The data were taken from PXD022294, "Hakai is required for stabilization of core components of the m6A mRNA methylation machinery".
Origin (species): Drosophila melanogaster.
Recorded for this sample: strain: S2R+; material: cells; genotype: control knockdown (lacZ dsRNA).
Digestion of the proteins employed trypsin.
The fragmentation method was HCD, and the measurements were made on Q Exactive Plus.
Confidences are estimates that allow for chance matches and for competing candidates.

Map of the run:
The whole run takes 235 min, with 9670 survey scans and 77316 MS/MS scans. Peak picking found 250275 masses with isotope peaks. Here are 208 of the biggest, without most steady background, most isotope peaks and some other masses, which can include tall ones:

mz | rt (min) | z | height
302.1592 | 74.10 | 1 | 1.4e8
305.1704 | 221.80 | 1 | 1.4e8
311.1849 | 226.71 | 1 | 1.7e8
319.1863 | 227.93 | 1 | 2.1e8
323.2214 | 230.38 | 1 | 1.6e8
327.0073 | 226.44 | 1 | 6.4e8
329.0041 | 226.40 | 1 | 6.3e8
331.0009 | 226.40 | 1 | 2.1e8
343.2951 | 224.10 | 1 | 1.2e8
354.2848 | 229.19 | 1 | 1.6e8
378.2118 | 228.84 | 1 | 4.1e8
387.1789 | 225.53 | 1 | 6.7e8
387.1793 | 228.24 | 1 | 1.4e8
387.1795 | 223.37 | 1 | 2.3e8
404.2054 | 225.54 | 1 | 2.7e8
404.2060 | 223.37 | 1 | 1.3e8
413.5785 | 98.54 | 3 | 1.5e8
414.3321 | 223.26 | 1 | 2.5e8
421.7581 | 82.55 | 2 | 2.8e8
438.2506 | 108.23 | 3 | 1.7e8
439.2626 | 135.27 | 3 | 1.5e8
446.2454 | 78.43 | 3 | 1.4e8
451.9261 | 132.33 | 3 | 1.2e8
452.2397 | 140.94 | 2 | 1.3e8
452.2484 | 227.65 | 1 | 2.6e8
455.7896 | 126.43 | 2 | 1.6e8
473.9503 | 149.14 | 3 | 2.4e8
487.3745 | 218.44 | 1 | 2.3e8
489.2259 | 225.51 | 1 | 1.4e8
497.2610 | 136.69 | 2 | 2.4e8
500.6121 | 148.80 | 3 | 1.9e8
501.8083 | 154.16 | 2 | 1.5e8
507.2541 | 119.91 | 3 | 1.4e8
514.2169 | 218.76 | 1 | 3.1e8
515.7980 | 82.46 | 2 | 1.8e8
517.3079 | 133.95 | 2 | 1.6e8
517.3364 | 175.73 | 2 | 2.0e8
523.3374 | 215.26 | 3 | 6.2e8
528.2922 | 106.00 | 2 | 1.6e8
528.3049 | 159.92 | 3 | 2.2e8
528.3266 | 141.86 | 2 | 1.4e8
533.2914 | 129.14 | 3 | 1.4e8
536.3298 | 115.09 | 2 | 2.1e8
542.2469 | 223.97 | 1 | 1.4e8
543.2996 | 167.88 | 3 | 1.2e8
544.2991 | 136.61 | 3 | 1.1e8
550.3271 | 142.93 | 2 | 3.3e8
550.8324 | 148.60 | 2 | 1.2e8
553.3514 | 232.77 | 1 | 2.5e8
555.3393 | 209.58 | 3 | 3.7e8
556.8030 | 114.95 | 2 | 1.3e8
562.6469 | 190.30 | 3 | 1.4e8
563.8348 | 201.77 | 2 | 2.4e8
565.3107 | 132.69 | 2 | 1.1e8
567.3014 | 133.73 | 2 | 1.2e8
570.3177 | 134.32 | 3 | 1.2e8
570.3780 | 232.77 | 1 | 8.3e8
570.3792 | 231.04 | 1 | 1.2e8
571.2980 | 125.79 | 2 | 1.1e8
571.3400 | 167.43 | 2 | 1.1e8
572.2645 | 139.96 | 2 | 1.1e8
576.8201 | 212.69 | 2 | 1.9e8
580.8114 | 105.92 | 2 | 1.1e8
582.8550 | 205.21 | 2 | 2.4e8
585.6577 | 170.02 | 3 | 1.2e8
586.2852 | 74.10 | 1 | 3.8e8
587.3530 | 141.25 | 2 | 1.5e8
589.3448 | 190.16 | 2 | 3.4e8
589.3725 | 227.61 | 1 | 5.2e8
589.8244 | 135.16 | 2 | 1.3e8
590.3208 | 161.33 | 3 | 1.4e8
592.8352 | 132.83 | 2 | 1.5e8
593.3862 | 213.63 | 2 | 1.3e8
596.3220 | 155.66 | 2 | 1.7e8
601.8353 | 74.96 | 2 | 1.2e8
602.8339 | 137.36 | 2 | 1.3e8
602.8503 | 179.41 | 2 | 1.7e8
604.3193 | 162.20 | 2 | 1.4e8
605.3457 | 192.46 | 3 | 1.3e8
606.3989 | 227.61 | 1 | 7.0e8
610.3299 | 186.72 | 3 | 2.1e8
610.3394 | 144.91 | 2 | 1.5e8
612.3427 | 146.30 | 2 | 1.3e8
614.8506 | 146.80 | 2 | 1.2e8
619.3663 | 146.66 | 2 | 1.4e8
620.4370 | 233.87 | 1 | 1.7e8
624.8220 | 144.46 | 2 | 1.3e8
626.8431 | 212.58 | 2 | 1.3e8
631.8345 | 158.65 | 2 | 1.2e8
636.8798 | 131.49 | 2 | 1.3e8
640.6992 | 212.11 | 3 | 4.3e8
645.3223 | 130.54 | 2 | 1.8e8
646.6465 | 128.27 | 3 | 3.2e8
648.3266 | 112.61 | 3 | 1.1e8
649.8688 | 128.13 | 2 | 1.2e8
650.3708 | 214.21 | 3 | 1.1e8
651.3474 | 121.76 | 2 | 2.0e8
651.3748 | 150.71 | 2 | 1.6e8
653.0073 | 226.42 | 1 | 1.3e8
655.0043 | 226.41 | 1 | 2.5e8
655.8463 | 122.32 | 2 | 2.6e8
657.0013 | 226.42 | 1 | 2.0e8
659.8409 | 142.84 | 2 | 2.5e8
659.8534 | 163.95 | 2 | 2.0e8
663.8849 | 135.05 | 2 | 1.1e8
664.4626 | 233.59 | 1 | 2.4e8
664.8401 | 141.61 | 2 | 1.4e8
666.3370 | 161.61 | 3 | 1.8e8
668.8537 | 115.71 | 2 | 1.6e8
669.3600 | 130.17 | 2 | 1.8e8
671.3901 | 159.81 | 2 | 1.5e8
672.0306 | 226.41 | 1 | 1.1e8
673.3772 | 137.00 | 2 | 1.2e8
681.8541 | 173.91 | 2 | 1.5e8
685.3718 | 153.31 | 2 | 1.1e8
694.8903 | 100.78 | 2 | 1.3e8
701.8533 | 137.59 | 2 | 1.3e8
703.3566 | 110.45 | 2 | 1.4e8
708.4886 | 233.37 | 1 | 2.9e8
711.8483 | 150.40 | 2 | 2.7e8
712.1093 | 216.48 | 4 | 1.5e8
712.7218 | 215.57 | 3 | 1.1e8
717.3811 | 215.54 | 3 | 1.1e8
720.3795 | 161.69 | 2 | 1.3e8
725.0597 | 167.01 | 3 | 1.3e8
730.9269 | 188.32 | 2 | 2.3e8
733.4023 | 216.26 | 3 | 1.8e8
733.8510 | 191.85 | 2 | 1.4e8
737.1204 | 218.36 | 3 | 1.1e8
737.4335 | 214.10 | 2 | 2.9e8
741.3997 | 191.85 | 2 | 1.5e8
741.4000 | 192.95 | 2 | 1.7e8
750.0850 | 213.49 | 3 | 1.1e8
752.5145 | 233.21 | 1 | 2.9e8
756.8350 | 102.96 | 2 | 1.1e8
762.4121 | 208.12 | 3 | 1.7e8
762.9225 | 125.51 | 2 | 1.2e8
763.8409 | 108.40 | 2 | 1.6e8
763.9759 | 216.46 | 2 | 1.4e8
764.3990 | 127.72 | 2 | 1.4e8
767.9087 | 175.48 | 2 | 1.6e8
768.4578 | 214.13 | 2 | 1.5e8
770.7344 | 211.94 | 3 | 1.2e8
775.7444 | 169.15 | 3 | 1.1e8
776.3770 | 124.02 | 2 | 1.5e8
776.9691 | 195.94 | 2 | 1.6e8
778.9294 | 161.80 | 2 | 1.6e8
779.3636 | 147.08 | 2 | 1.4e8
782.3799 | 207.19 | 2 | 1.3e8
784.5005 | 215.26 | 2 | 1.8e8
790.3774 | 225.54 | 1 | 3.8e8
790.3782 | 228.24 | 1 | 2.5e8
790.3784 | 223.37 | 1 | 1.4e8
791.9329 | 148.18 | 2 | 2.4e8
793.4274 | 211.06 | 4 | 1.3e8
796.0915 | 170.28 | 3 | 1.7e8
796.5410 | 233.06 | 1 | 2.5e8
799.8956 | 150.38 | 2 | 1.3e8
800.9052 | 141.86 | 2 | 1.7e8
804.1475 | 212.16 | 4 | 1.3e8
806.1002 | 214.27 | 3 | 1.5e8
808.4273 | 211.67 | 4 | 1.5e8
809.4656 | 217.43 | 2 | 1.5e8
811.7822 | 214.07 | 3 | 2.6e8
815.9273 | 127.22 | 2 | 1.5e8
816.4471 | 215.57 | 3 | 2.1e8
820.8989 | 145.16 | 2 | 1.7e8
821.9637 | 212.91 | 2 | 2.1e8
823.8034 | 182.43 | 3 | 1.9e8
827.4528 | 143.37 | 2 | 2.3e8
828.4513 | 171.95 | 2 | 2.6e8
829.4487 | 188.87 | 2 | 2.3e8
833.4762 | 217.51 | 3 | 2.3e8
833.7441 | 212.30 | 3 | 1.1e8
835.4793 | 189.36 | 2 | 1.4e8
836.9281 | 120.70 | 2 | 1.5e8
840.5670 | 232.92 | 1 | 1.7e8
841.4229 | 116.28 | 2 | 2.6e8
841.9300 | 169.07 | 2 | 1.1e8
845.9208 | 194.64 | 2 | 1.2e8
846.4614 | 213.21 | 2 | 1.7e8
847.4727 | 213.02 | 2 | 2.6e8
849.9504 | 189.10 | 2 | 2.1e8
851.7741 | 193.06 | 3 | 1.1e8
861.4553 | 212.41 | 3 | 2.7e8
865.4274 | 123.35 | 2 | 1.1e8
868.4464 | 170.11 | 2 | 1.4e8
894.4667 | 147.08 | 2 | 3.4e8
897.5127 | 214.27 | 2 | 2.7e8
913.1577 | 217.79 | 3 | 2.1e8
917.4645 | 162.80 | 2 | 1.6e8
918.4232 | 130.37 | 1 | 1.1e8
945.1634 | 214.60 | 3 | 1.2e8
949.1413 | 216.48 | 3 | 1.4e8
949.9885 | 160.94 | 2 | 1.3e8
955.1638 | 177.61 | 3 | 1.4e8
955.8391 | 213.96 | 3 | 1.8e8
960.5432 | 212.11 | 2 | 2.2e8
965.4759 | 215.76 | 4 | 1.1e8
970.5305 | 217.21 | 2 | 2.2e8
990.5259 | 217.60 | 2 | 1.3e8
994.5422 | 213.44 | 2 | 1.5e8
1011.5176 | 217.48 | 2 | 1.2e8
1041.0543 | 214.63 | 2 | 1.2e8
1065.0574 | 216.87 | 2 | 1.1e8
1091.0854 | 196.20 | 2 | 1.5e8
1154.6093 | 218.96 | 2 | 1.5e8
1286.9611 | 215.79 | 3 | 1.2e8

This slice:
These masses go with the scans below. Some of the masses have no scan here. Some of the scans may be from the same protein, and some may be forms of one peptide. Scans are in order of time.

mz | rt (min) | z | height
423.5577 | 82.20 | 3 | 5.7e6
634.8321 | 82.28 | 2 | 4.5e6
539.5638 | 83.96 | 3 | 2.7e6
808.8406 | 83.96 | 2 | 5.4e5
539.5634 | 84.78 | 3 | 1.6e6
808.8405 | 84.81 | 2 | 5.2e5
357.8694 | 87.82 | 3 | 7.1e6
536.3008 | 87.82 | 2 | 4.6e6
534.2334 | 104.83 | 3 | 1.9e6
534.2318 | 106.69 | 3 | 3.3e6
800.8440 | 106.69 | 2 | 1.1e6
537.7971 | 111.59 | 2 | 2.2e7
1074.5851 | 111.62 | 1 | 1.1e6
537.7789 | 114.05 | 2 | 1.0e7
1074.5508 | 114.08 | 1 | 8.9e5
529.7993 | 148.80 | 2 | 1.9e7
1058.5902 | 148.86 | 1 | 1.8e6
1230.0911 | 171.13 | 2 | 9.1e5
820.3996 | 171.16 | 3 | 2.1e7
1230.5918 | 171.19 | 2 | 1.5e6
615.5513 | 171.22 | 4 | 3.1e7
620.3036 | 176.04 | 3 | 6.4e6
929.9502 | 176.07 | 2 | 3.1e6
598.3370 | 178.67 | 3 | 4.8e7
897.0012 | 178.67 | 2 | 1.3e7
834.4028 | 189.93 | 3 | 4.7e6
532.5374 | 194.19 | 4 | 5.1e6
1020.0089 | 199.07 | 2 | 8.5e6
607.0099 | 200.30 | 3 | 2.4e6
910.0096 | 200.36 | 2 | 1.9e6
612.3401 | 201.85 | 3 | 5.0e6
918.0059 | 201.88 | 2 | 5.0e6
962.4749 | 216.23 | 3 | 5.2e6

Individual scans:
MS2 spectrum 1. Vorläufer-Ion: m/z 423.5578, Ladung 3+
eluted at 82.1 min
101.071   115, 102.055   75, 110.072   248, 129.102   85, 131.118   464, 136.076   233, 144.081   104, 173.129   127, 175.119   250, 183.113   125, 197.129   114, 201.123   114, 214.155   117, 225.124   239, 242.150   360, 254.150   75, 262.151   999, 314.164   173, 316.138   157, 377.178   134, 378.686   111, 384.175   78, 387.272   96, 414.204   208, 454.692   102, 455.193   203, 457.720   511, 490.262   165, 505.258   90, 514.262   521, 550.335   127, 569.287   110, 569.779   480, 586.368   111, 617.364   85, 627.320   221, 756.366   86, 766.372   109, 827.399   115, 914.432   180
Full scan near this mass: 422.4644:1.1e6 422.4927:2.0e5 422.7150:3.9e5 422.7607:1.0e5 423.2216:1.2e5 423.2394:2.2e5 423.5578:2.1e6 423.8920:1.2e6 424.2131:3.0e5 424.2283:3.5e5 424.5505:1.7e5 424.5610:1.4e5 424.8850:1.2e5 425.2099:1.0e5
Match: LQLSAEHLDSR (near certain)
Fragment matches: 101.071 = imm. Q, 102.055 = imm. E, 110.072 = imm. H, 173.129 = internal LS-28, 175.119 = y1, 183.113 = internal LS-18, 201.123 = internal LS, 214.155 = a2, 225.124 = b2-17, 242.150 = b2, 262.151 = y2, 314.164 = y5^2+, 377.178 = y3, 378.686 = y6^2+, 414.204 = y7^2+, 457.720 = y8^2+, 490.262 = y4, 505.258 = y9-18^2+, 514.262 = y9^2+, 569.287 = y10-18^2+, 569.779 = y10-17^2+, 627.320 = y5, 756.366 = y6, 827.399 = y7, 914.432 = y8

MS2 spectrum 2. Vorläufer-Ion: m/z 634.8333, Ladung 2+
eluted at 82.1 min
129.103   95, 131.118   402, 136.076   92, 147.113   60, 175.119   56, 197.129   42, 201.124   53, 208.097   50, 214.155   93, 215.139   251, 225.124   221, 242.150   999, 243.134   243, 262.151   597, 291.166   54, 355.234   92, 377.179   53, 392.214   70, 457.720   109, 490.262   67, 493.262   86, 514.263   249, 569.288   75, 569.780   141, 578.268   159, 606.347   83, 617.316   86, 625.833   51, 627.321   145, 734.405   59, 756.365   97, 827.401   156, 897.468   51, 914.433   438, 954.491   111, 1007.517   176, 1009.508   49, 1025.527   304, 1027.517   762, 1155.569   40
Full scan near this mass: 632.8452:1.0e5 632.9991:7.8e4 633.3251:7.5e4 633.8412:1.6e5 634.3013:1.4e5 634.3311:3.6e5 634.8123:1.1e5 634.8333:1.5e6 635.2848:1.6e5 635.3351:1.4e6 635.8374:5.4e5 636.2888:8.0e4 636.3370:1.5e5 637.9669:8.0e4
The same neutral mass as scan 1, at another charge and at about the same time. Recurring here: that scan's y3, y4, y5, y6, y7, y8, y8^2+ and y9^2+.
Match: LQLSAEHLDSR (near certain)
Fragment matches: 175.119 = y1, 201.124 = internal LS, 214.155 = a2, 225.124 = b2-17, 242.150 = b2, 262.151 = y2, 355.234 = b3, 377.179 = y3, 457.720 = y8^2+, 490.262 = y4, 514.263 = y9^2+, 569.288 = y10-18^2+, 569.780 = y10-17^2+, 625.833 = p-18^2+, 627.321 = y5, 756.365 = y6, 827.401 = y7, 914.433 = y8, 1007.517 = b9, 1009.508 = y9-18, 1027.517 = y9, 1155.569 = y10

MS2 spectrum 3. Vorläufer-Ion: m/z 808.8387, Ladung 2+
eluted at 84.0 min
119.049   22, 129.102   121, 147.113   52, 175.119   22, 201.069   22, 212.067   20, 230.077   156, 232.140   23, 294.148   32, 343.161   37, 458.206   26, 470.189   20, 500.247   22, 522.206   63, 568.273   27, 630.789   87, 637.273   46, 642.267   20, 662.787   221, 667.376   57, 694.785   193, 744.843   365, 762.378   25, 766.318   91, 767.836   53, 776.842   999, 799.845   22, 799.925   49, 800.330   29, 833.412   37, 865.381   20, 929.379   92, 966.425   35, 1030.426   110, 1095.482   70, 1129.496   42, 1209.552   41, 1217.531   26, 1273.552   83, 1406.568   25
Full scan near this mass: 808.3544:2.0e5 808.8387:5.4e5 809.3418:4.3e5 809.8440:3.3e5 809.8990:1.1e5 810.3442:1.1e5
Match: LDDRVYAM(+15.99)DC(+125.05)M(+15.99)K (near certain)
Fragment matches: 129.102 = y1-18, 147.113 = y1, 294.148 = y2, 458.206 = y3-64, 500.247 = b4, 522.206 = y3, 637.273 = y9^2+, 662.787 = y10-64^2+, 694.785 = y10^2+, 762.378 = b6, 776.842 = p-64^2+, 800.330 = p-17^2+, 833.412 = b7, 1095.482 = b9, 1406.568 = b11-64
Likely interfering peptide: DNLGSVTYSAM(+15.99)NDGR/2 at m/z 808.35, with 175.119 = y1, 230.077 = b2, 232.140 = y2, 343.161 = b3, 766.318 = y7, 929.379 = y8, 1030.426 = y9, 1129.496 = y10, 1273.552 = y12

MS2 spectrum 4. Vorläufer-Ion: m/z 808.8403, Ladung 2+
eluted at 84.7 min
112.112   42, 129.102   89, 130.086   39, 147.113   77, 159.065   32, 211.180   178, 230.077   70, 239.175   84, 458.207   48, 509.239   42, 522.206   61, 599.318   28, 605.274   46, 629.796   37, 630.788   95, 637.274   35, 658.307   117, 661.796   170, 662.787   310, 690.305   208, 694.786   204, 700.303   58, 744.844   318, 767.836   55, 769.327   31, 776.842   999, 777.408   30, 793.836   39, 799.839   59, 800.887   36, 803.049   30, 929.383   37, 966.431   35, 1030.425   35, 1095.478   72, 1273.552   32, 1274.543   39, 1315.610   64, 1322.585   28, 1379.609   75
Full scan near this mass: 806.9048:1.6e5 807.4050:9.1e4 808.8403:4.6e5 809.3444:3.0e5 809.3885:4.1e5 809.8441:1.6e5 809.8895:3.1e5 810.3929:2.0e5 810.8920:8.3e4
The same precursor as scan 3. Recurring here: that scan's b9, y1, y3, y9^2+ and y10^2+.
Match: LDDRVYAM(+15.99)DC(+125.05)M(+15.99)K (very likely)
Fragment matches: 129.102 = y1-18, 130.086 = y1-17, 147.113 = y1, 458.207 = y3-64, 522.206 = y3, 599.318 = b5, 605.274 = y9-64^2+, 637.274 = y9^2+, 662.787 = y10-64^2+, 694.786 = y10^2+, 776.842 = p-64^2+, 799.839 = p-18^2+, 1095.478 = b9

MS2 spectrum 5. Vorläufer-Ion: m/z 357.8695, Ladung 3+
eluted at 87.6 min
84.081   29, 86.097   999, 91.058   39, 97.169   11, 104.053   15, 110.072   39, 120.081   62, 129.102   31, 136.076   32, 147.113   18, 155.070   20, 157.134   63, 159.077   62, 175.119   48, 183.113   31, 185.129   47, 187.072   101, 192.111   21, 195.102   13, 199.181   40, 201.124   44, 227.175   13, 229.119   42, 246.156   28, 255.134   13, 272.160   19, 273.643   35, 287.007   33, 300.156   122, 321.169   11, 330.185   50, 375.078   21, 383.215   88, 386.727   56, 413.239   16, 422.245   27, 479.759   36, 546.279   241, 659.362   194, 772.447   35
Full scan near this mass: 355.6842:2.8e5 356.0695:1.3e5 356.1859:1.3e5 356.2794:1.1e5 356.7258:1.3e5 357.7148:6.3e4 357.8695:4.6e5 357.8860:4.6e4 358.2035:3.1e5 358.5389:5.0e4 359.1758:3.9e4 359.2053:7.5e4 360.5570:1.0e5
Match: IDALIYHAR (near certain)
Fragment matches: 86.097 = imm. L/I, 110.072 = imm. H, 136.076 = imm. Y, 157.134 = internal AL-28, 159.077 = internal DA-28, 175.119 = y1, 185.129 = internal AL, 187.072 = internal DA, 192.111 = y3^2+, 199.181 = internal LI-28, 201.124 = a2, 227.175 = internal LI, 229.119 = b2, 246.156 = y2, 272.160 = a3, 273.643 = y4^2+, 300.156 = b3, 330.185 = y5^2+, 383.215 = y3, 386.727 = y6^2+, 413.239 = b4, 422.245 = y7^2+, 479.759 = y8^2+, 546.279 = y4, 659.362 = y5, 772.447 = y6

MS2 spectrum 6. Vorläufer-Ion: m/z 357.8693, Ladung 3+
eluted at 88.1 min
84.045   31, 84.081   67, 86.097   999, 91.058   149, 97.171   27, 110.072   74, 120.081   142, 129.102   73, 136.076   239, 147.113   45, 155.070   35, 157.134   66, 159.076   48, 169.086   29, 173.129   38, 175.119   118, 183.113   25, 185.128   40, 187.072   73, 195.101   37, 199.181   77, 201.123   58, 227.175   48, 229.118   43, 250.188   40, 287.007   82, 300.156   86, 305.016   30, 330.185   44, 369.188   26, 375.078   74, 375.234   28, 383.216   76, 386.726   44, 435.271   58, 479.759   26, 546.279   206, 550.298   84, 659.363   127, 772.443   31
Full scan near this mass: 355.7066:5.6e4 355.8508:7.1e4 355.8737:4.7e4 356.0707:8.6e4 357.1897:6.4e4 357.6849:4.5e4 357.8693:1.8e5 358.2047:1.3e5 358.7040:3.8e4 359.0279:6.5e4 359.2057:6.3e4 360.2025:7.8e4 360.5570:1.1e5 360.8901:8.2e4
Same precursor as scan 5 and at about the same time. The peaks in common include scan 5's y1, y3, y4, y5, y5^2+, y6, y6^2+ and y8^2+.
Match: IDALIYHAR (near certain)
Fragment matches: 86.097 = imm. L/I, 110.072 = imm. H, 136.076 = imm. Y, 157.134 = internal AL-28, 159.076 = internal DA-28, 175.119 = y1, 185.128 = internal AL, 187.072 = internal DA, 199.181 = internal LI-28, 201.123 = a2, 227.175 = internal LI, 229.118 = b2, 300.156 = b3, 330.185 = y5^2+, 383.216 = y3, 386.726 = y6^2+, 479.759 = y8^2+, 546.279 = y4, 659.363 = y5, 772.443 = y6

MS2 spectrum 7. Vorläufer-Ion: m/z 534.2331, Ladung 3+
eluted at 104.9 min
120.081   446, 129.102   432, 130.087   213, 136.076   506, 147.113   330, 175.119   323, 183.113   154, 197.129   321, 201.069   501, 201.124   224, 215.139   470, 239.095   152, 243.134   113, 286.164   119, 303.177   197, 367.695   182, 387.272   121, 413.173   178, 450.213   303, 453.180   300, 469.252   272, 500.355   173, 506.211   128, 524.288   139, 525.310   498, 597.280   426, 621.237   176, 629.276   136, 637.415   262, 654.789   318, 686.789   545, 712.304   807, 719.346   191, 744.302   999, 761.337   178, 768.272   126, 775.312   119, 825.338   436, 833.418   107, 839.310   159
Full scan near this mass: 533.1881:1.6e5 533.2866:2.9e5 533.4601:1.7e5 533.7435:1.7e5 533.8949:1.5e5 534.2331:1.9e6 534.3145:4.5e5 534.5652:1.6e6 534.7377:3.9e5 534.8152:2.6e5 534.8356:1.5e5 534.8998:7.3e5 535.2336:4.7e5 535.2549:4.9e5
Against scan 3, this peptide measures about 15.99 Da lighter. Recurring here: that scan's b7 and y1. Moved by the same mass, divided by the ion's charge: that scan's y3 to 506.211, y9^2+ to 629.276, y10^2+ to 686.789.
Match: LDDRVYAM(+15.99)DC(+125.05)MK (near certain)
Fragment matches: 129.102 = y1-18, 130.087 = y1-17, 136.076 = imm. Y, 147.113 = y1, 201.124 = a2, 506.211 = y3, 597.280 = y9-64^2+, 621.237 = y4, 629.276 = y9^2+, 654.789 = y10-64^2+, 686.789 = y10^2+, 712.304 = y11-64^2+, 744.302 = y11^2+, 768.272 = y5, 775.312 = y6-64, 833.418 = b7, 839.310 = y6

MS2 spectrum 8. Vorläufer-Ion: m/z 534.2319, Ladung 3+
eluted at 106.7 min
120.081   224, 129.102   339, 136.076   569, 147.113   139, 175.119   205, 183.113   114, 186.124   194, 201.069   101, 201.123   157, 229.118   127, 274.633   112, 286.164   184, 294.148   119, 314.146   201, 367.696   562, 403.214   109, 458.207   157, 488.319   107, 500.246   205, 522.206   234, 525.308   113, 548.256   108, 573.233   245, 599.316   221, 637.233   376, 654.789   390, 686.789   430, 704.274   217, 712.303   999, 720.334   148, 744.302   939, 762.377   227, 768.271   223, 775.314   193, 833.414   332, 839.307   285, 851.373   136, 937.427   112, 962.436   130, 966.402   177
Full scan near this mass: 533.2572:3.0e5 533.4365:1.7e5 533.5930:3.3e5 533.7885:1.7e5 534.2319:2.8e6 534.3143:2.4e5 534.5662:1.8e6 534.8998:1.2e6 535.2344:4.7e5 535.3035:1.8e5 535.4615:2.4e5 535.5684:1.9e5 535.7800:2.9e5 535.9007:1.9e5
Same precursor as scan 7, but 2 min later. A modification may sit on another residue here, which would move the fragments between the two sites. Recurring here: scan 7's b7, y1, y5, y6, y10^2+ and y11^2+.
Match: LDDRVYAMDC(+125.05)M(+15.99)K (near certain)
Fragment matches: 129.102 = y1-18, 136.076 = imm. Y, 147.113 = y1, 201.123 = a2, 229.118 = b2, 294.148 = y2, 458.207 = y3-64, 500.246 = b4, 522.206 = y3, 573.233 = y4-64, 599.316 = b5, 637.233 = y4, 654.789 = y10-64^2+, 686.789 = y10^2+, 704.274 = y5-64, 712.303 = y11-64^2+, 744.302 = y11^2+, 762.377 = b6, 768.271 = y5, 775.314 = y6-64, 833.414 = b7, 839.307 = y6

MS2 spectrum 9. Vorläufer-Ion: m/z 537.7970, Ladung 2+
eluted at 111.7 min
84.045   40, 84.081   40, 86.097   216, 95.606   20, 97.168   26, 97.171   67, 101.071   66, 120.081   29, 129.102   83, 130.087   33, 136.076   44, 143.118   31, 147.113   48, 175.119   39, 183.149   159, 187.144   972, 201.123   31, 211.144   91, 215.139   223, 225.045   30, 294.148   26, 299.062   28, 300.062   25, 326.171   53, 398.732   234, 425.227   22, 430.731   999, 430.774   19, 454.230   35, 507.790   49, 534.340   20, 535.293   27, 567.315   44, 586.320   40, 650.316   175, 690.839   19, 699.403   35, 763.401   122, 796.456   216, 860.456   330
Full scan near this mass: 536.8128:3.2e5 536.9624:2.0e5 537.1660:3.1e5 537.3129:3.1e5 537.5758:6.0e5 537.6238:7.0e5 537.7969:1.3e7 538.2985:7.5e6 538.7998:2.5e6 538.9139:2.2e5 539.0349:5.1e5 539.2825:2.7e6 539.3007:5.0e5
Match: TLPLDQLM(+15.99)K (near certain)
Fragment matches: 84.045 = imm. Q-17, 84.081 = imm. K-17, 86.097 = imm. L/I, 101.071 = imm. Q, 129.102 = y1-18, 130.087 = y1-17, 147.113 = y1, 183.149 = internal LP-28, 187.144 = a2, 211.144 = internal LP, 215.139 = b2, 294.148 = y2, 326.171 = internal PLD, 398.732 = y7-64^2+, 430.731 = y7^2+, 454.230 = internal PLDQ, 535.293 = y4, 567.315 = internal PLDQL, 586.320 = y5-64, 650.316 = y5, 699.403 = y6-64, 763.401 = y6, 796.456 = y7-64, 860.456 = y7

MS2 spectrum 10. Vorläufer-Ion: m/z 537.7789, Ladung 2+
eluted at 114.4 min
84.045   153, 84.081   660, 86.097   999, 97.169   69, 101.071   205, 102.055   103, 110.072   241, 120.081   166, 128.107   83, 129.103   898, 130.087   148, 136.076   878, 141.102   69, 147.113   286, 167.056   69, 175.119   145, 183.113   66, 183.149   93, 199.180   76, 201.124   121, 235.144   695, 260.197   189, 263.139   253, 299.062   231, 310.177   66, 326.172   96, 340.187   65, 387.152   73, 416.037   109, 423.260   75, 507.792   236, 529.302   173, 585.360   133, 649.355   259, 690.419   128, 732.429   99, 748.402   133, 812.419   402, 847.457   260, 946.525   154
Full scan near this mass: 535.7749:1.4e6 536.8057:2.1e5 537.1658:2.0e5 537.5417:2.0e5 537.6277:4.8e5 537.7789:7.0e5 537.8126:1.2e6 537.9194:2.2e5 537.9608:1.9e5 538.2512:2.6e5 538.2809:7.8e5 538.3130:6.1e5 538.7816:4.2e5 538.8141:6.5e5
Match: YVYPELYK (near certain)
Fragment matches: 84.045 = imm. E-18, 84.081 = imm. K-17, 86.097 = imm. L/I, 102.055 = imm. E, 129.103 = y1-18, 130.087 = y1-17, 136.076 = imm. Y, 147.113 = y1, 235.144 = a2, 263.139 = b2, 310.177 = y2, 340.187 = internal PEL, 423.260 = y3, 649.355 = y5, 812.419 = y6
Likely interfering peptide: KVDFPVELK/2 at m/z 537.81, with 260.197 = y2, 585.360 = y5, 732.429 = y6, 847.457 = y7, 946.525 = y8

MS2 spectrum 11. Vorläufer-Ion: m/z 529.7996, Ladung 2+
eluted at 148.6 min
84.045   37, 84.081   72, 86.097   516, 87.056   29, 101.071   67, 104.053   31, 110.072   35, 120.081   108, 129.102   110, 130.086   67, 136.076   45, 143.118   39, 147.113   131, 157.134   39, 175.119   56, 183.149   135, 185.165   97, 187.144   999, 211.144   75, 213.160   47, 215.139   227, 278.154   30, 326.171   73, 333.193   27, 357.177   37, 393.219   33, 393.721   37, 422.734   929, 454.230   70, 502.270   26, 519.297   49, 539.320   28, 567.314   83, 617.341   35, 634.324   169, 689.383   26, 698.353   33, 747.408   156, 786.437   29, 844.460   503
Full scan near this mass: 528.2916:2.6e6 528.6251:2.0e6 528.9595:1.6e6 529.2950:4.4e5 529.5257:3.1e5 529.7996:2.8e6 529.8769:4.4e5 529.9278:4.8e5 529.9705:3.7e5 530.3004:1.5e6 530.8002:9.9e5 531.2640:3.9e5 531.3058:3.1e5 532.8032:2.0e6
Against scan 9, this peptide measures about 15.99 Da lighter. Shared peaks include scan 9's b2 and y1. Shifted by that mass: scan 9's y2 to 278.154, y4 to 519.297, y5 to 634.324, y6 to 747.408, y7 to 844.460.
Match: TLPLDQLMK (near certain)
Fragment matches: 84.045 = imm. Q-17, 84.081 = imm. K-17, 86.097 = imm. L/I, 101.071 = imm. Q, 104.053 = imm. M, 129.102 = y1-18, 130.086 = y1-17, 147.113 = y1, 183.149 = internal LP-28, 187.144 = a2, 211.144 = internal LP, 215.139 = b2, 278.154 = y2, 326.171 = internal PLD, 357.177 = internal LDQ, 422.734 = y7^2+, 454.230 = internal PLDQ, 502.270 = y4-17, 519.297 = y4, 567.314 = internal PLDQL, 634.324 = y5, 698.353 = internal PLDQLM, 747.408 = y6, 844.460 = y7

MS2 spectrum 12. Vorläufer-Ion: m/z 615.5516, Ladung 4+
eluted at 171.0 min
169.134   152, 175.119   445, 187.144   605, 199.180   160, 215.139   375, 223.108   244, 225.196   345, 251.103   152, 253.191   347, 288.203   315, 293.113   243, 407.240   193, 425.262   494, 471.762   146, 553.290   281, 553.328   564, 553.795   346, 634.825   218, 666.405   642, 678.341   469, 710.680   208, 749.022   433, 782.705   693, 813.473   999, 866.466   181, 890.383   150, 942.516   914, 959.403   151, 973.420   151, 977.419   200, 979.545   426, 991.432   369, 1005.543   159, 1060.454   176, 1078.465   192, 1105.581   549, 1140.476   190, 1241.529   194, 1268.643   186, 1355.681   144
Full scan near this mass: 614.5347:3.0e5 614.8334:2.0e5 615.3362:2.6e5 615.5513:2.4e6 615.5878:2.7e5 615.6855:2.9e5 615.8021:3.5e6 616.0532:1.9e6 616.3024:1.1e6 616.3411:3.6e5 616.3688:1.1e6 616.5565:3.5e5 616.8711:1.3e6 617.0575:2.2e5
Match: LTDDRSESSLSYYEFLQHIR (near certain)
Fragment matches: 175.119 = y1, 187.144 = a2, 215.139 = b2, 223.108 = internal SY-28, 251.103 = internal SY, 288.203 = y2, 293.113 = internal YE, 407.240 = y6^2+, 425.262 = y3, 471.762 = y7^2+, 553.290 = y8^2+, 553.795 = y8^2+ isotope, 634.825 = y9^2+, 666.405 = y5, 678.341 = y10^2+, 710.680 = y17^3+, 749.022 = y18^3+, 782.705 = y19^3+, 813.473 = y6, 942.516 = y7, 973.420 = b9-18, 991.432 = b9, 1105.581 = y8, 1268.643 = y9, 1355.681 = y10

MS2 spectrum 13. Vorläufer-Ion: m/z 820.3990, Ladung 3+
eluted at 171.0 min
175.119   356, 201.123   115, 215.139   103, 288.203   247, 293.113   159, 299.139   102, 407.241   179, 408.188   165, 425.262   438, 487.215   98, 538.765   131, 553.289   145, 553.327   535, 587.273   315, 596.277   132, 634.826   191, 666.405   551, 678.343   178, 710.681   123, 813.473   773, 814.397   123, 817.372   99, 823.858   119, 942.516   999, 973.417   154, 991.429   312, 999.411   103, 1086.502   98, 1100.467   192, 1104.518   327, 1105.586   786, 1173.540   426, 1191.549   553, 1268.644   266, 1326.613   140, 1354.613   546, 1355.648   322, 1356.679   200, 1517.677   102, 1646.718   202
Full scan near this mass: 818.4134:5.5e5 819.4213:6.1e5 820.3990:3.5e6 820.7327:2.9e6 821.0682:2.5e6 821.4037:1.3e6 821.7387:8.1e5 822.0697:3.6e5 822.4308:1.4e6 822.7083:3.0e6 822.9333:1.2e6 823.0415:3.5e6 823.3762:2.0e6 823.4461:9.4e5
Same neutral mass as scan 12, at another charge and at about the same time. Shared peaks include that scan's y6^2+, y7, y8, y8^2+, y9, y9^2+, y10^2+ and y17^3+.
Match: LTDDRSESSLSYYEFLQHIR (near certain)
Fragment matches: 175.119 = y1, 201.123 = internal SL, 215.139 = b2, 288.203 = y2, 293.113 = internal YE, 407.241 = y6^2+, 425.262 = y3, 487.215 = b9-18^2+, 553.289 = y8^2+, 553.327 = y4, 587.273 = b11-18^2+, 596.277 = b11^2+, 634.826 = y9^2+, 666.405 = y5, 678.343 = y10^2+, 710.681 = y17^3+, 813.473 = y6, 814.397 = p-18^3+, 817.372 = b7, 823.858 = b14^2+, 942.516 = y7, 973.417 = b9-18, 991.429 = b9, 1086.502 = b18^2+, 1104.518 = b10, 1105.586 = y8, 1191.549 = b11, 1268.644 = y9, 1326.613 = a12, 1354.613 = b12, 1517.677 = b13, 1646.718 = b14

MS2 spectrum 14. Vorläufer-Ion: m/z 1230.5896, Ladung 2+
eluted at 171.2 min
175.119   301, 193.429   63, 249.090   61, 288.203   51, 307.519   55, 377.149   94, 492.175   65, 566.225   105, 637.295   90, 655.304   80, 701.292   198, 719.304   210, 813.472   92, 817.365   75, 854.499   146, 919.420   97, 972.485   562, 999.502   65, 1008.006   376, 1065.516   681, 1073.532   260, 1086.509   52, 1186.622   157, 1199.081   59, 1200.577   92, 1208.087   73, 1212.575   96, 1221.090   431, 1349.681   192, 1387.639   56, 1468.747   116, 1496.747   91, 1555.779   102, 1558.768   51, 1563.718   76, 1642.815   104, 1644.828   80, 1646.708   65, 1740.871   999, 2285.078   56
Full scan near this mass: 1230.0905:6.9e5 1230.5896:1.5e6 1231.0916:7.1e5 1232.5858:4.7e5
Match: LTDDRSESSLSYYEFLQHIR at M+1 (very likely)
Fragment matches: 175.119 = y1, 288.203 = y2, 813.472 = y6, 817.365 = b7, 999.502 = y16-17^2+, 1008.006 = y16^2+, 1065.516 = y17^2+, 1086.509 = b18^2+, 1221.090 = p-18^2+, 1468.747 = y11, 1555.779 = y12, 1642.815 = y13, 1646.708 = b14, 2285.078 = b19

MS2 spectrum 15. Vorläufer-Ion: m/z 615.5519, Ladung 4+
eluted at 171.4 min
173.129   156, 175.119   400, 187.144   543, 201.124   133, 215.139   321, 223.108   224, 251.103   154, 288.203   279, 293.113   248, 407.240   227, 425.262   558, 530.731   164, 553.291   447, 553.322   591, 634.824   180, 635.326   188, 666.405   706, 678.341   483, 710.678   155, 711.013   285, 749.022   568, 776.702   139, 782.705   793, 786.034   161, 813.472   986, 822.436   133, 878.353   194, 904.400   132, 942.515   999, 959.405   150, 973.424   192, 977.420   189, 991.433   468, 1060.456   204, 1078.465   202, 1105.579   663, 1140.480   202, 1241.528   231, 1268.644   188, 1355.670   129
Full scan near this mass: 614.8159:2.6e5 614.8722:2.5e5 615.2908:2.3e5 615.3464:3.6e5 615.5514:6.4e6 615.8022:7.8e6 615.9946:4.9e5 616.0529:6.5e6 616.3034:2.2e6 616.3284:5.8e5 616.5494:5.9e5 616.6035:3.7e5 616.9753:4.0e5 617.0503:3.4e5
Same precursor as scan 12 and at about the same time. Recurring here: scan 12's y8^2+, y9, y9^2+, y10, y10^2+, y17^3+, y18^3+ and y19^3+.
Match: LTDDRSESSLSYYEFLQHIR (near certain)
Fragment matches: 173.129 = internal SL-28, 175.119 = y1, 187.144 = a2, 201.124 = internal SL, 215.139 = b2, 223.108 = internal SY-28, 251.103 = internal SY, 288.203 = y2, 293.113 = internal YE, 407.240 = y6^2+, 425.262 = y3, 553.291 = y8^2+, 553.322 = y4, 634.824 = y9^2+, 635.326 = y9^2+ isotope, 666.405 = y5, 678.341 = y10^2+, 710.678 = y17^3+, 711.013 = y17^3+ isotope, 749.022 = y18^3+, 782.705 = y19^3+, 813.472 = y6, 904.400 = b8, 942.515 = y7, 973.424 = b9-18, 991.433 = b9, 1105.579 = y8, 1268.644 = y9, 1355.670 = y10

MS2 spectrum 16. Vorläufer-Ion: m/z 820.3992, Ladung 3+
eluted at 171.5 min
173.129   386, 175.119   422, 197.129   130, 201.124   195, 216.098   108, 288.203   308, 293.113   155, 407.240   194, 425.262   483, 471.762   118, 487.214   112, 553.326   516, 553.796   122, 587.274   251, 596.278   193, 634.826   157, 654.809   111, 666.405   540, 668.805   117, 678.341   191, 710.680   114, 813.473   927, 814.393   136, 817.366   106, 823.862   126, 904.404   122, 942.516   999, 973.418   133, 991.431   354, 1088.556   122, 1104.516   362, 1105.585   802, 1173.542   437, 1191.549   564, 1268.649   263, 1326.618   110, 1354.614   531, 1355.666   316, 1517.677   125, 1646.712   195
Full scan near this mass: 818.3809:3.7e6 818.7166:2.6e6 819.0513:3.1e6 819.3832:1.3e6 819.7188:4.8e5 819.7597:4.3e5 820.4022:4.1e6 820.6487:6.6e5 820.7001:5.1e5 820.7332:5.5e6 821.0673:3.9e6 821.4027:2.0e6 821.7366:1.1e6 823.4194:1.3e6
Same precursor as scan 13 and at about the same time. The peaks in common include that scan's y6, y6^2+, y7, y8, y9, y9^2+, y10^2+ and y17^3+.
Match: LTDDRSESSLSYYEFLQHIR (near certain)
Fragment matches: 173.129 = internal SL-28, 175.119 = y1, 197.129 = b2-18, 201.124 = internal SL, 288.203 = y2, 293.113 = internal YE, 407.240 = y6^2+, 425.262 = y3, 471.762 = y7^2+, 487.214 = b9-18^2+, 553.326 = y4, 587.274 = b11-18^2+, 596.278 = b11^2+, 634.826 = y9^2+, 666.405 = y5, 668.805 = b12-18^2+, 678.341 = y10^2+, 710.680 = y17^3+, 813.473 = y6, 814.393 = p-18^3+, 817.366 = b7, 823.862 = b14^2+, 904.404 = b8, 942.516 = y7, 973.418 = b9-18, 991.431 = b9, 1088.556 = y8-17, 1104.516 = b10, 1105.585 = y8, 1191.549 = b11, 1268.649 = y9, 1326.618 = a12, 1354.614 = b12, 1355.666 = y10, 1517.677 = b13, 1646.712 = b14

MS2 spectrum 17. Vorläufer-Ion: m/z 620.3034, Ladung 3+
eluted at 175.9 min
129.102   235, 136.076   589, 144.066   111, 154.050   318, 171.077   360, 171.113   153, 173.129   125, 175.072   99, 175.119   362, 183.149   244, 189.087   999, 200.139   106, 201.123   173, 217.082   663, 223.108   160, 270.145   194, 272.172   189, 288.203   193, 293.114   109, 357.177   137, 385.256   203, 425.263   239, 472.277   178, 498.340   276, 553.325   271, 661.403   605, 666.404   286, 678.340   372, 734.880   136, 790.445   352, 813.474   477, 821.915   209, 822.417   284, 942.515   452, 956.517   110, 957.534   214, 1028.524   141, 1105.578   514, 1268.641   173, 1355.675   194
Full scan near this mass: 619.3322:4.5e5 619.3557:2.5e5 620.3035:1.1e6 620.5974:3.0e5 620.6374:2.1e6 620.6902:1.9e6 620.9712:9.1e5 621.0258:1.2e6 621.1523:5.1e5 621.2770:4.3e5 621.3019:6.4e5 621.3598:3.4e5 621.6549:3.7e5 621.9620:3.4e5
Against scan 13, this peptide measures about 600.29 Da lighter. Recurring here: scan 13's y3, y4, y5, y6, y7, y8, y9 and y10^2+. Moved by the same mass: that scan's b7 to 217.082 (b2 here).
Match: SESSLSYYEFLQHIR (near certain)
Fragment matches: 136.076 = imm. Y, 173.129 = internal SL-28, 175.072 = internal SS, 175.119 = y1, 189.087 = a2, 201.123 = internal SL, 217.082 = b2, 288.203 = y2, 293.114 = internal YE, 425.263 = y3, 553.325 = y4, 666.404 = y5, 678.340 = y10^2+, 734.880 = y11^2+, 813.474 = y6, 821.915 = y13^2+, 822.417 = y13^2+ isotope, 942.515 = y7, 1105.578 = y8, 1268.641 = y9, 1355.675 = y10
Likely interfering peptide: AKLTNTTLNIEYILPR/3 at m/z 620.69, with 200.139 = b2, 272.172 = y2, 385.256 = y3, 498.340 = y4, 661.403 = y5, 790.445 = y6, 957.534 = b9

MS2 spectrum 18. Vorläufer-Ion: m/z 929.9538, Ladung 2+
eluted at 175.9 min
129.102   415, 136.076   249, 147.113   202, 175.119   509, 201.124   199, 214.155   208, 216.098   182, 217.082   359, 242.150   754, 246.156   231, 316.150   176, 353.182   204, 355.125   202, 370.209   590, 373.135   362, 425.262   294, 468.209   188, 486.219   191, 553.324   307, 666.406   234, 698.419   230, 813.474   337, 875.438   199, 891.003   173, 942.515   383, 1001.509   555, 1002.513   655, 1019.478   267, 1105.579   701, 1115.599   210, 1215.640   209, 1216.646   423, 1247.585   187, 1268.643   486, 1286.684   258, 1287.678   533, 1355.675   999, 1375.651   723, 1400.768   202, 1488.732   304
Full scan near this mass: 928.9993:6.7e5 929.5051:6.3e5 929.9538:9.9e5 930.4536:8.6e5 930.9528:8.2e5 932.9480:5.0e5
Same neutral mass as scan 17, at another charge and at about the same time. The peaks in common include scan 17's y3, y4, y5, y6, y7, y8, y9 and y10.
Match: SESSLSYYEFLQHIR (near certain)
Fragment matches: 136.076 = imm. Y, 175.119 = y1, 217.082 = b2, 373.135 = b4-18, 425.262 = y3, 486.219 = b5-18, 553.324 = y4, 666.406 = y5, 813.474 = y6, 942.515 = y7, 1105.579 = y8, 1268.643 = y9, 1355.675 = y10
Likely interfering peptide: LQQIGADIEAWESQAAK/2 at m/z 929.47, with 147.113 = y1, 242.150 = b2, 370.209 = b3, 1019.478 = y9, 1247.585 = y11, 1375.651 = y13, 1488.732 = y14

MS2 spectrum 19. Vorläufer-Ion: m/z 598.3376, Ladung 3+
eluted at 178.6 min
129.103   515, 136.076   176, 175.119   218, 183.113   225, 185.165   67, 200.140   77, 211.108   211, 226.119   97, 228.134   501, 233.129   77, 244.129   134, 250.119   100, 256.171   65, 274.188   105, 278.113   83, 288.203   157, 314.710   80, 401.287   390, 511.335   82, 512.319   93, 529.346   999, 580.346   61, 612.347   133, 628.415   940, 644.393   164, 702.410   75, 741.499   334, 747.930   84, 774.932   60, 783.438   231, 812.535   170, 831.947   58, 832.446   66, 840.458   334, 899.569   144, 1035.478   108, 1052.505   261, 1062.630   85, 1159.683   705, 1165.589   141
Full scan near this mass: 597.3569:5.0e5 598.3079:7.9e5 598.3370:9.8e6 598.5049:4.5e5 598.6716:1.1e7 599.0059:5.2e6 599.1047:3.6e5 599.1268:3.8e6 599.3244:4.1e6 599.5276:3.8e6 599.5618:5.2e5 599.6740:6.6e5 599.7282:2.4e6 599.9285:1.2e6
Match: LNYDKPYSALVQIIR (near certain)
Fragment matches: 136.076 = imm. Y, 175.119 = y1, 200.140 = a2, 211.108 = b2-17, 228.134 = b2, 244.129 = internal DK, 250.119 = internal NY-28, 278.113 = internal NY, 288.203 = y2, 314.710 = y5^2+, 401.287 = y3, 511.335 = y4-18, 512.319 = y4-17, 529.346 = y4, 580.346 = y10^2+, 628.415 = y5, 644.393 = y11^2+, 741.499 = y6, 774.932 = y13-17^2+, 783.438 = y13^2+, 812.535 = y7, 831.947 = y14-17^2+, 832.446 = y14-17^2+ isotope, 840.458 = y14^2+, 899.569 = y8, 1035.478 = b9-17, 1052.505 = b9, 1062.630 = y9, 1159.683 = y10, 1165.589 = b10

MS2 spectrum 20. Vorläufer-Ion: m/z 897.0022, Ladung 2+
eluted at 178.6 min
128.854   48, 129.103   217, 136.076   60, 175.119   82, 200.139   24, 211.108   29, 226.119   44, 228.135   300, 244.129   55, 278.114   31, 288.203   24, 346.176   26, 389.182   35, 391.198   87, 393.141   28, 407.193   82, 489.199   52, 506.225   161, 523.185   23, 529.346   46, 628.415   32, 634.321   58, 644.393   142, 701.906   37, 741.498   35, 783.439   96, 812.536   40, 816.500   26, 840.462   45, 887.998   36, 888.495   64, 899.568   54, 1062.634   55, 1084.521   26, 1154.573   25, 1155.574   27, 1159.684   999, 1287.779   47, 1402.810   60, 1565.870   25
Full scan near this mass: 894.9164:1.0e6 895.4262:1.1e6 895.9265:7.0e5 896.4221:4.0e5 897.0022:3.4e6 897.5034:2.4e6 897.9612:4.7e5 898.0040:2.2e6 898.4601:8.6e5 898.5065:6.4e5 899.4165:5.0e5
Same neutral mass as scan 19, in a different charge state and at about the same time. Recurring here: scan 19's y6, y7, y8, y9, y10, y11^2+, y13^2+ and y14^2+.
Match: LNYDKPYSALVQIIR (near certain)
Fragment matches: 136.076 = imm. Y, 175.119 = y1, 200.139 = a2, 211.108 = b2-17, 228.135 = b2, 244.129 = internal DK, 278.114 = internal NY, 288.203 = y2, 391.198 = b3, 393.141 = internal NYD, 407.193 = internal YDK, 489.199 = b4-17, 506.225 = b4, 529.346 = y4, 628.415 = y5, 634.321 = b5, 644.393 = y11^2+, 701.906 = y12^2+, 741.498 = y6, 783.439 = y13^2+, 812.536 = y7, 840.462 = y14^2+, 887.998 = p-18^2+, 888.495 = p-17^2+, 899.568 = y8, 1062.634 = y9, 1159.684 = y10, 1287.779 = y11, 1402.810 = y12, 1565.870 = y13

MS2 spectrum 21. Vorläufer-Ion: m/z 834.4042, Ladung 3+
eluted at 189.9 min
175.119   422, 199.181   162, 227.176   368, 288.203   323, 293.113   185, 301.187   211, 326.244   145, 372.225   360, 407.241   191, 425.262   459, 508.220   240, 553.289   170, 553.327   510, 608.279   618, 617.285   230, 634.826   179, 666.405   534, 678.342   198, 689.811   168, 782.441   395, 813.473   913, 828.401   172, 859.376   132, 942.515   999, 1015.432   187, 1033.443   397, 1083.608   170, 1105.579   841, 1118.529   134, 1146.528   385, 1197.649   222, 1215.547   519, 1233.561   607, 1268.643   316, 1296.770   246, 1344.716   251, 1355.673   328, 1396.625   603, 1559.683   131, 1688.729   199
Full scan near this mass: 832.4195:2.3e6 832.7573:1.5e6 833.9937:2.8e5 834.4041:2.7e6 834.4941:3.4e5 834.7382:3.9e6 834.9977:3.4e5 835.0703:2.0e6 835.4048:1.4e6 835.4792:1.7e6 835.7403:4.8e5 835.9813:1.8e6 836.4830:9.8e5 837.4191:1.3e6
Match: (+42.01)-LTDDRSESSLSYYEFLQHIR (toss-up)
Fragment matches: 175.119 = y1, 288.203 = y2, 293.113 = internal YE, 407.241 = y6^2+, 425.262 = y3, 508.220 = b9-18^2+, 553.289 = y8^2+, 553.327 = y4, 608.279 = b11-18^2+, 617.285 = b11^2+, 634.826 = y9^2+, 666.405 = y5, 678.342 = y10^2+, 689.811 = b12-18^2+, 813.473 = y6, 828.401 = p-18^3+, 859.376 = b7, 942.515 = y7, 1015.432 = b9-18, 1033.443 = b9, 1105.579 = y8, 1118.529 = a10, 1146.528 = b10, 1215.547 = b11-18, 1233.561 = b11, 1268.643 = y9, 1355.673 = y10, 1396.625 = b12, 1559.683 = b13, 1688.729 = b14

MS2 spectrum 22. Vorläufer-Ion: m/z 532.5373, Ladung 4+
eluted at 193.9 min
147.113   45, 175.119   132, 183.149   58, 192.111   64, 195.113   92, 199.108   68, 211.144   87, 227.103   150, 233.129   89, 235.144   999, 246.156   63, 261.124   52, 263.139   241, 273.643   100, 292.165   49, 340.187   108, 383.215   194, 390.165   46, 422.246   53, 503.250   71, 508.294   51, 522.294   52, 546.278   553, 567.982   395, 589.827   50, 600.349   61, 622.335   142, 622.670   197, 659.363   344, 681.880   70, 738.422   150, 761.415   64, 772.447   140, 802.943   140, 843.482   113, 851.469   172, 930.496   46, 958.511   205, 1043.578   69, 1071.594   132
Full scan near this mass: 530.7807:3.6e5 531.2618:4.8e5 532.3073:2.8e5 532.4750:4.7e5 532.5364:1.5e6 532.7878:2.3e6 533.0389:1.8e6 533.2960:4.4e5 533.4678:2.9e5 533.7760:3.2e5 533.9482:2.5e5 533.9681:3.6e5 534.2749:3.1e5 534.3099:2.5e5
Compared with scan 5, the neutral mass is about 1055.53 Da heavier. Recurring here: scan 5's y2, y3, y3^2+, y4, y4^2+, y5, y6 and y7^2+.
Match: YVYPELYKIDALIYHAR (near certain)
Fragment matches: 175.119 = y1, 192.111 = y3^2+, 199.108 = internal PE-28, 227.103 = internal PE, 233.129 = internal YP-28, 235.144 = a2, 246.156 = y2, 261.124 = internal YP, 263.139 = b2, 273.643 = y4^2+, 292.165 = internal YK, 340.187 = internal PEL, 383.215 = y3, 390.165 = internal YPE, 422.246 = y7^2+, 503.250 = internal YPEL, 546.278 = y4, 567.982 = y14^3+, 600.349 = y10^2+, 622.335 = y15^3+, 622.670 = y15^3+ isotope, 659.363 = y5, 681.880 = y11^2+, 738.422 = y12^2+, 772.447 = y6, 802.943 = y13^2+, 843.482 = y7, 851.469 = y14^2+, 958.511 = y8, 1071.594 = y9

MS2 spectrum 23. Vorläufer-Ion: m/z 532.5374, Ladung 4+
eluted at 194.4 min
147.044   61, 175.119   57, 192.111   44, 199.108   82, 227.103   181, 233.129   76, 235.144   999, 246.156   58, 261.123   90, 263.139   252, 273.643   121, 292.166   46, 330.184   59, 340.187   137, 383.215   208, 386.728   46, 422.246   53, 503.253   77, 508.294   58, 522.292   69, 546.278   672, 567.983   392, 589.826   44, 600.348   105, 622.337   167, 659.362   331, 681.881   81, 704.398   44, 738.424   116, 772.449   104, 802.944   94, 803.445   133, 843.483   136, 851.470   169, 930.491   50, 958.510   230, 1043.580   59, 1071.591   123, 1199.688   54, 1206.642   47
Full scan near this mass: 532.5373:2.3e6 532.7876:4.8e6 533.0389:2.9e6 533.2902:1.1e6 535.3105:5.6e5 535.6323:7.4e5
The same precursor as scan 22 and at about the same time. The peaks in common include scan 22's y9, y10^2+, y11^2+, y12^2+, y13^2+, y14^2+, y14^3+ and y15^3+.
Match: YVYPELYKIDALIYHAR (near certain)
Fragment matches: 175.119 = y1, 192.111 = y3^2+, 199.108 = internal PE-28, 227.103 = internal PE, 233.129 = internal YP-28, 235.144 = a2, 246.156 = y2, 261.123 = internal YP, 263.139 = b2, 273.643 = y4^2+, 292.166 = internal YK, 330.184 = y5^2+, 340.187 = internal PEL, 383.215 = y3, 386.728 = y6^2+, 422.246 = y7^2+, 503.253 = internal YPEL, 546.278 = y4, 567.983 = y14^3+, 600.348 = y10^2+, 622.337 = y15^3+, 659.362 = y5, 681.881 = y11^2+, 738.424 = y12^2+, 772.449 = y6, 802.944 = y13^2+, 803.445 = y13^2+ isotope, 843.483 = y7, 851.470 = y14^2+, 958.510 = y8, 1071.591 = y9, 1199.688 = y10

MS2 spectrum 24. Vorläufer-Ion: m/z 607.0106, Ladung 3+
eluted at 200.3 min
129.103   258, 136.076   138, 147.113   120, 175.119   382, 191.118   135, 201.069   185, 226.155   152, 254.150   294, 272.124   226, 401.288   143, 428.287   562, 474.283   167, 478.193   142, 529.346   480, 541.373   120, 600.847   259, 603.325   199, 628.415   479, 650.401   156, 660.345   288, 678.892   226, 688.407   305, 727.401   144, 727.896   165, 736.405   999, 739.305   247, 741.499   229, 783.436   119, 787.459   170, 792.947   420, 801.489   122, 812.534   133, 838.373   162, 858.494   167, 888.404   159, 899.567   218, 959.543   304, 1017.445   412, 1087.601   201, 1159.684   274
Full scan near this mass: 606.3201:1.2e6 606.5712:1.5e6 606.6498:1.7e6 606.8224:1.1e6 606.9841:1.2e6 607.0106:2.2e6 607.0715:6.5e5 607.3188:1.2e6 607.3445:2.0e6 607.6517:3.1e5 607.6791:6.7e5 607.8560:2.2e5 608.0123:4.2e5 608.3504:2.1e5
Against scan 19, this peptide measures about 26.02 Da heavier. Shared peaks include that scan's y3, y4, y5, y6, y7, y8, y10 and y13^2+. Moved by the same mass: scan 19's b2 to 254.150.
Match: (+26.02)-LNYDKPYSALVQIIR (very likely)
Fragment matches: 136.076 = imm. Y, 175.119 = y1, 226.155 = a2, 254.150 = b2, 401.288 = y3, 529.346 = y4, 628.415 = y5, 741.499 = y6, 783.436 = y13^2+, 812.534 = y7, 899.567 = y8, 1159.684 = y10

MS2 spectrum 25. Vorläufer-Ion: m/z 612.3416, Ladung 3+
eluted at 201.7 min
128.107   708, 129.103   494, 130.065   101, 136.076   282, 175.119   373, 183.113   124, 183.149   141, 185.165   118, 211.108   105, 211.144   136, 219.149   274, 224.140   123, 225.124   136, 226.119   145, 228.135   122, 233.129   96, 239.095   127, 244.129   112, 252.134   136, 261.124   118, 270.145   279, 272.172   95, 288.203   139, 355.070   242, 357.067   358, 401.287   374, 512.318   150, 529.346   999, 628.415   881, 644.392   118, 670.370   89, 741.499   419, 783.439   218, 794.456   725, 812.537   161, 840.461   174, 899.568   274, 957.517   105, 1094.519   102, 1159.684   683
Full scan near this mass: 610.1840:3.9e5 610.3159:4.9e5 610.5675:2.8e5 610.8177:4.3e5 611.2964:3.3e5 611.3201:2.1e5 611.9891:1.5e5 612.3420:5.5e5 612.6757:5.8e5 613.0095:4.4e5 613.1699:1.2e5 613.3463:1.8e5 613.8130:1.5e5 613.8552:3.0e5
Compared with scan 19, this peptide measures about 42.01 Da heavier. Shared peaks include that scan's y5, y6, y7, y8, y10, y11^2+, y13^2+ and y14^2+. Shifted by that mass: that scan's b2 to 270.145, b9 to 1094.519.
Match: (+42.01)-LNYDKPYSALVQIIR (very likely)
Fragment matches: 128.107 = a1, 136.076 = imm. Y, 175.119 = y1, 228.135 = internal VQ, 233.129 = internal PY-28, 244.129 = internal DK, 252.134 = b2-18, 261.124 = internal PY, 270.145 = b2, 288.203 = y2, 401.287 = y3, 512.318 = y4-17, 529.346 = y4, 628.415 = y5, 644.392 = y11^2+, 741.499 = y6, 783.439 = y13^2+, 812.537 = y7, 840.461 = y14^2+, 899.568 = y8, 1094.519 = b9, 1159.684 = y10

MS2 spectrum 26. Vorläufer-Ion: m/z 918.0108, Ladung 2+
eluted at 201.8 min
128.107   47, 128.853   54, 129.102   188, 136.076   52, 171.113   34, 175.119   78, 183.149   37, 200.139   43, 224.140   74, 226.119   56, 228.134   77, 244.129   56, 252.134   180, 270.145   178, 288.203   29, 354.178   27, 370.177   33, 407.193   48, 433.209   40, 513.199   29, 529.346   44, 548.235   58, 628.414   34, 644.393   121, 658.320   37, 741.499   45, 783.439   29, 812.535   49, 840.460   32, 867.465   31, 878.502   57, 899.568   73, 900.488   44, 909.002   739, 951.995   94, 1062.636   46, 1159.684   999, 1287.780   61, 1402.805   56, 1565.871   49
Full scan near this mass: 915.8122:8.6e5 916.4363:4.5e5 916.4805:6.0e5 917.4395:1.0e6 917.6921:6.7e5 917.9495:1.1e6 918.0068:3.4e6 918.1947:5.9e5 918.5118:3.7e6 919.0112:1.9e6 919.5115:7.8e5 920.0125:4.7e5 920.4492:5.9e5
The same neutral mass as scan 25, in a different charge state and at about the same time. Recurring here: that scan's y5, y6, y7, y8, y10, y11^2+, y13^2+ and y14^2+.
Match: (+42.01)-LNYDKPYSALVQIIR (very likely)
Fragment matches: 128.107 = a1, 136.076 = imm. Y, 175.119 = y1, 200.139 = internal VQ-28, 228.134 = internal VQ, 244.129 = internal DK, 252.134 = b2-18, 270.145 = b2, 288.203 = y2, 407.193 = internal YDK, 433.209 = b3, 529.346 = y4, 548.235 = b4, 628.414 = y5, 644.393 = y11^2+, 658.320 = b5-18, 741.499 = y6, 783.439 = y13^2+, 812.535 = y7, 840.460 = y14^2+, 899.568 = y8, 909.002 = p-18^2+, 1062.636 = y9, 1159.684 = y10, 1287.780 = y11, 1402.805 = y12, 1565.871 = y13

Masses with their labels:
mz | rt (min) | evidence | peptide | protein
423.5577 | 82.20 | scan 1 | LQLSAEHLDSR | Sec24AB
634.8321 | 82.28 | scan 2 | LQLSAEHLDSR | Sec24AB
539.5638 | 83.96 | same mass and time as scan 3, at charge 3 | LDDRVYAM(+15.99)DC(+125.05)M(+15.99)K | Sec24AB
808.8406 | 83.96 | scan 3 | LDDRVYAM(+15.99)DC(+125.05)M(+15.99)K | Sec24AB
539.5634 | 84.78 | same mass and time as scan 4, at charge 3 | LDDRVYAM(+15.99)DC(+125.05)M(+15.99)K | Sec24AB
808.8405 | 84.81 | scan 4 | LDDRVYAM(+15.99)DC(+125.05)M(+15.99)K | Sec24AB
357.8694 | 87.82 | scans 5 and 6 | IDALIYHAR | Sec24AB
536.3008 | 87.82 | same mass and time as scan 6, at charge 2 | IDALIYHAR | Sec24AB
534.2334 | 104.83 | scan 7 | LDDRVYAM(+15.99)DC(+125.05)MK | Sec24AB
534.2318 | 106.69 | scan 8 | LDDRVYAMDC(+125.05)M(+15.99)K | Sec24AB
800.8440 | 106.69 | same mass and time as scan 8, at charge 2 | LDDRVYAMDC(+125.05)M(+15.99)K | Sec24AB
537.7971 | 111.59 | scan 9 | TLPLDQLM(+15.99)K | Sec24AB
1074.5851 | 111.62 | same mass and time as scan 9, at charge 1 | TLPLDQLM(+15.99)K | Sec24AB
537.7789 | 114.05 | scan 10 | YVYPELYK | Sec24AB
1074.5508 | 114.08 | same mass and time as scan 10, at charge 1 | YVYPELYK | Sec24AB
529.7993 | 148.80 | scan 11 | TLPLDQLMK | Sec24AB
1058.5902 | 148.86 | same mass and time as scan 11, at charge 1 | TLPLDQLMK | Sec24AB
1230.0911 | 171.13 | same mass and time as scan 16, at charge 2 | LTDDRSESSLSYYEFLQHIR | Sec24AB
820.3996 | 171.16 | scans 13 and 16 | LTDDRSESSLSYYEFLQHIR | Sec24AB
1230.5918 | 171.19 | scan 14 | LTDDRSESSLSYYEFLQHIR at M+1 | Sec24AB
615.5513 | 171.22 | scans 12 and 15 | LTDDRSESSLSYYEFLQHIR | Sec24AB
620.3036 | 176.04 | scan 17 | SESSLSYYEFLQHIR | Sec24AB
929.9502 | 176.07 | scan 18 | SESSLSYYEFLQHIR | Sec24AB
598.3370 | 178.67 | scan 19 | LNYDKPYSALVQIIR | Sec24AB
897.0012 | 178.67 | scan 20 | LNYDKPYSALVQIIR | Sec24AB
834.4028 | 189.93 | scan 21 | (+42.01)-LTDDRSESSLSYYEFLQHIR (only a guess) | Sec24AB, if the peptide is right
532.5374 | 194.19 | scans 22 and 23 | YVYPELYKIDALIYHAR | Sec24AB
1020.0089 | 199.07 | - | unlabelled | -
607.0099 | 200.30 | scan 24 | (+26.02)-LNYDKPYSALVQIIR | Sec24AB
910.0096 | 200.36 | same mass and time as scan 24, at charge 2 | (+26.02)-LNYDKPYSALVQIIR | Sec24AB
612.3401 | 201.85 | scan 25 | (+42.01)-LNYDKPYSALVQIIR | Sec24AB
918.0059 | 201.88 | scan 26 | (+42.01)-LNYDKPYSALVQIIR | Sec24AB
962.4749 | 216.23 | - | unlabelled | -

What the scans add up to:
- Scans 1, 2, 3, 4, 5, 6, 7, 8, 9, 10, 11, 12, 13, 14, 15, 16, 17, 18, 19, 20, 22, 23, 24, 25 and 26: 9 peptides of Secretory 24AB, isoform A (Sec24AB, A1Z813). These scans cover residues 1002-1039, 1063-1073, 1134-1148 and 1161-1180 of its 1184 residues. Scan 21 may belong here too.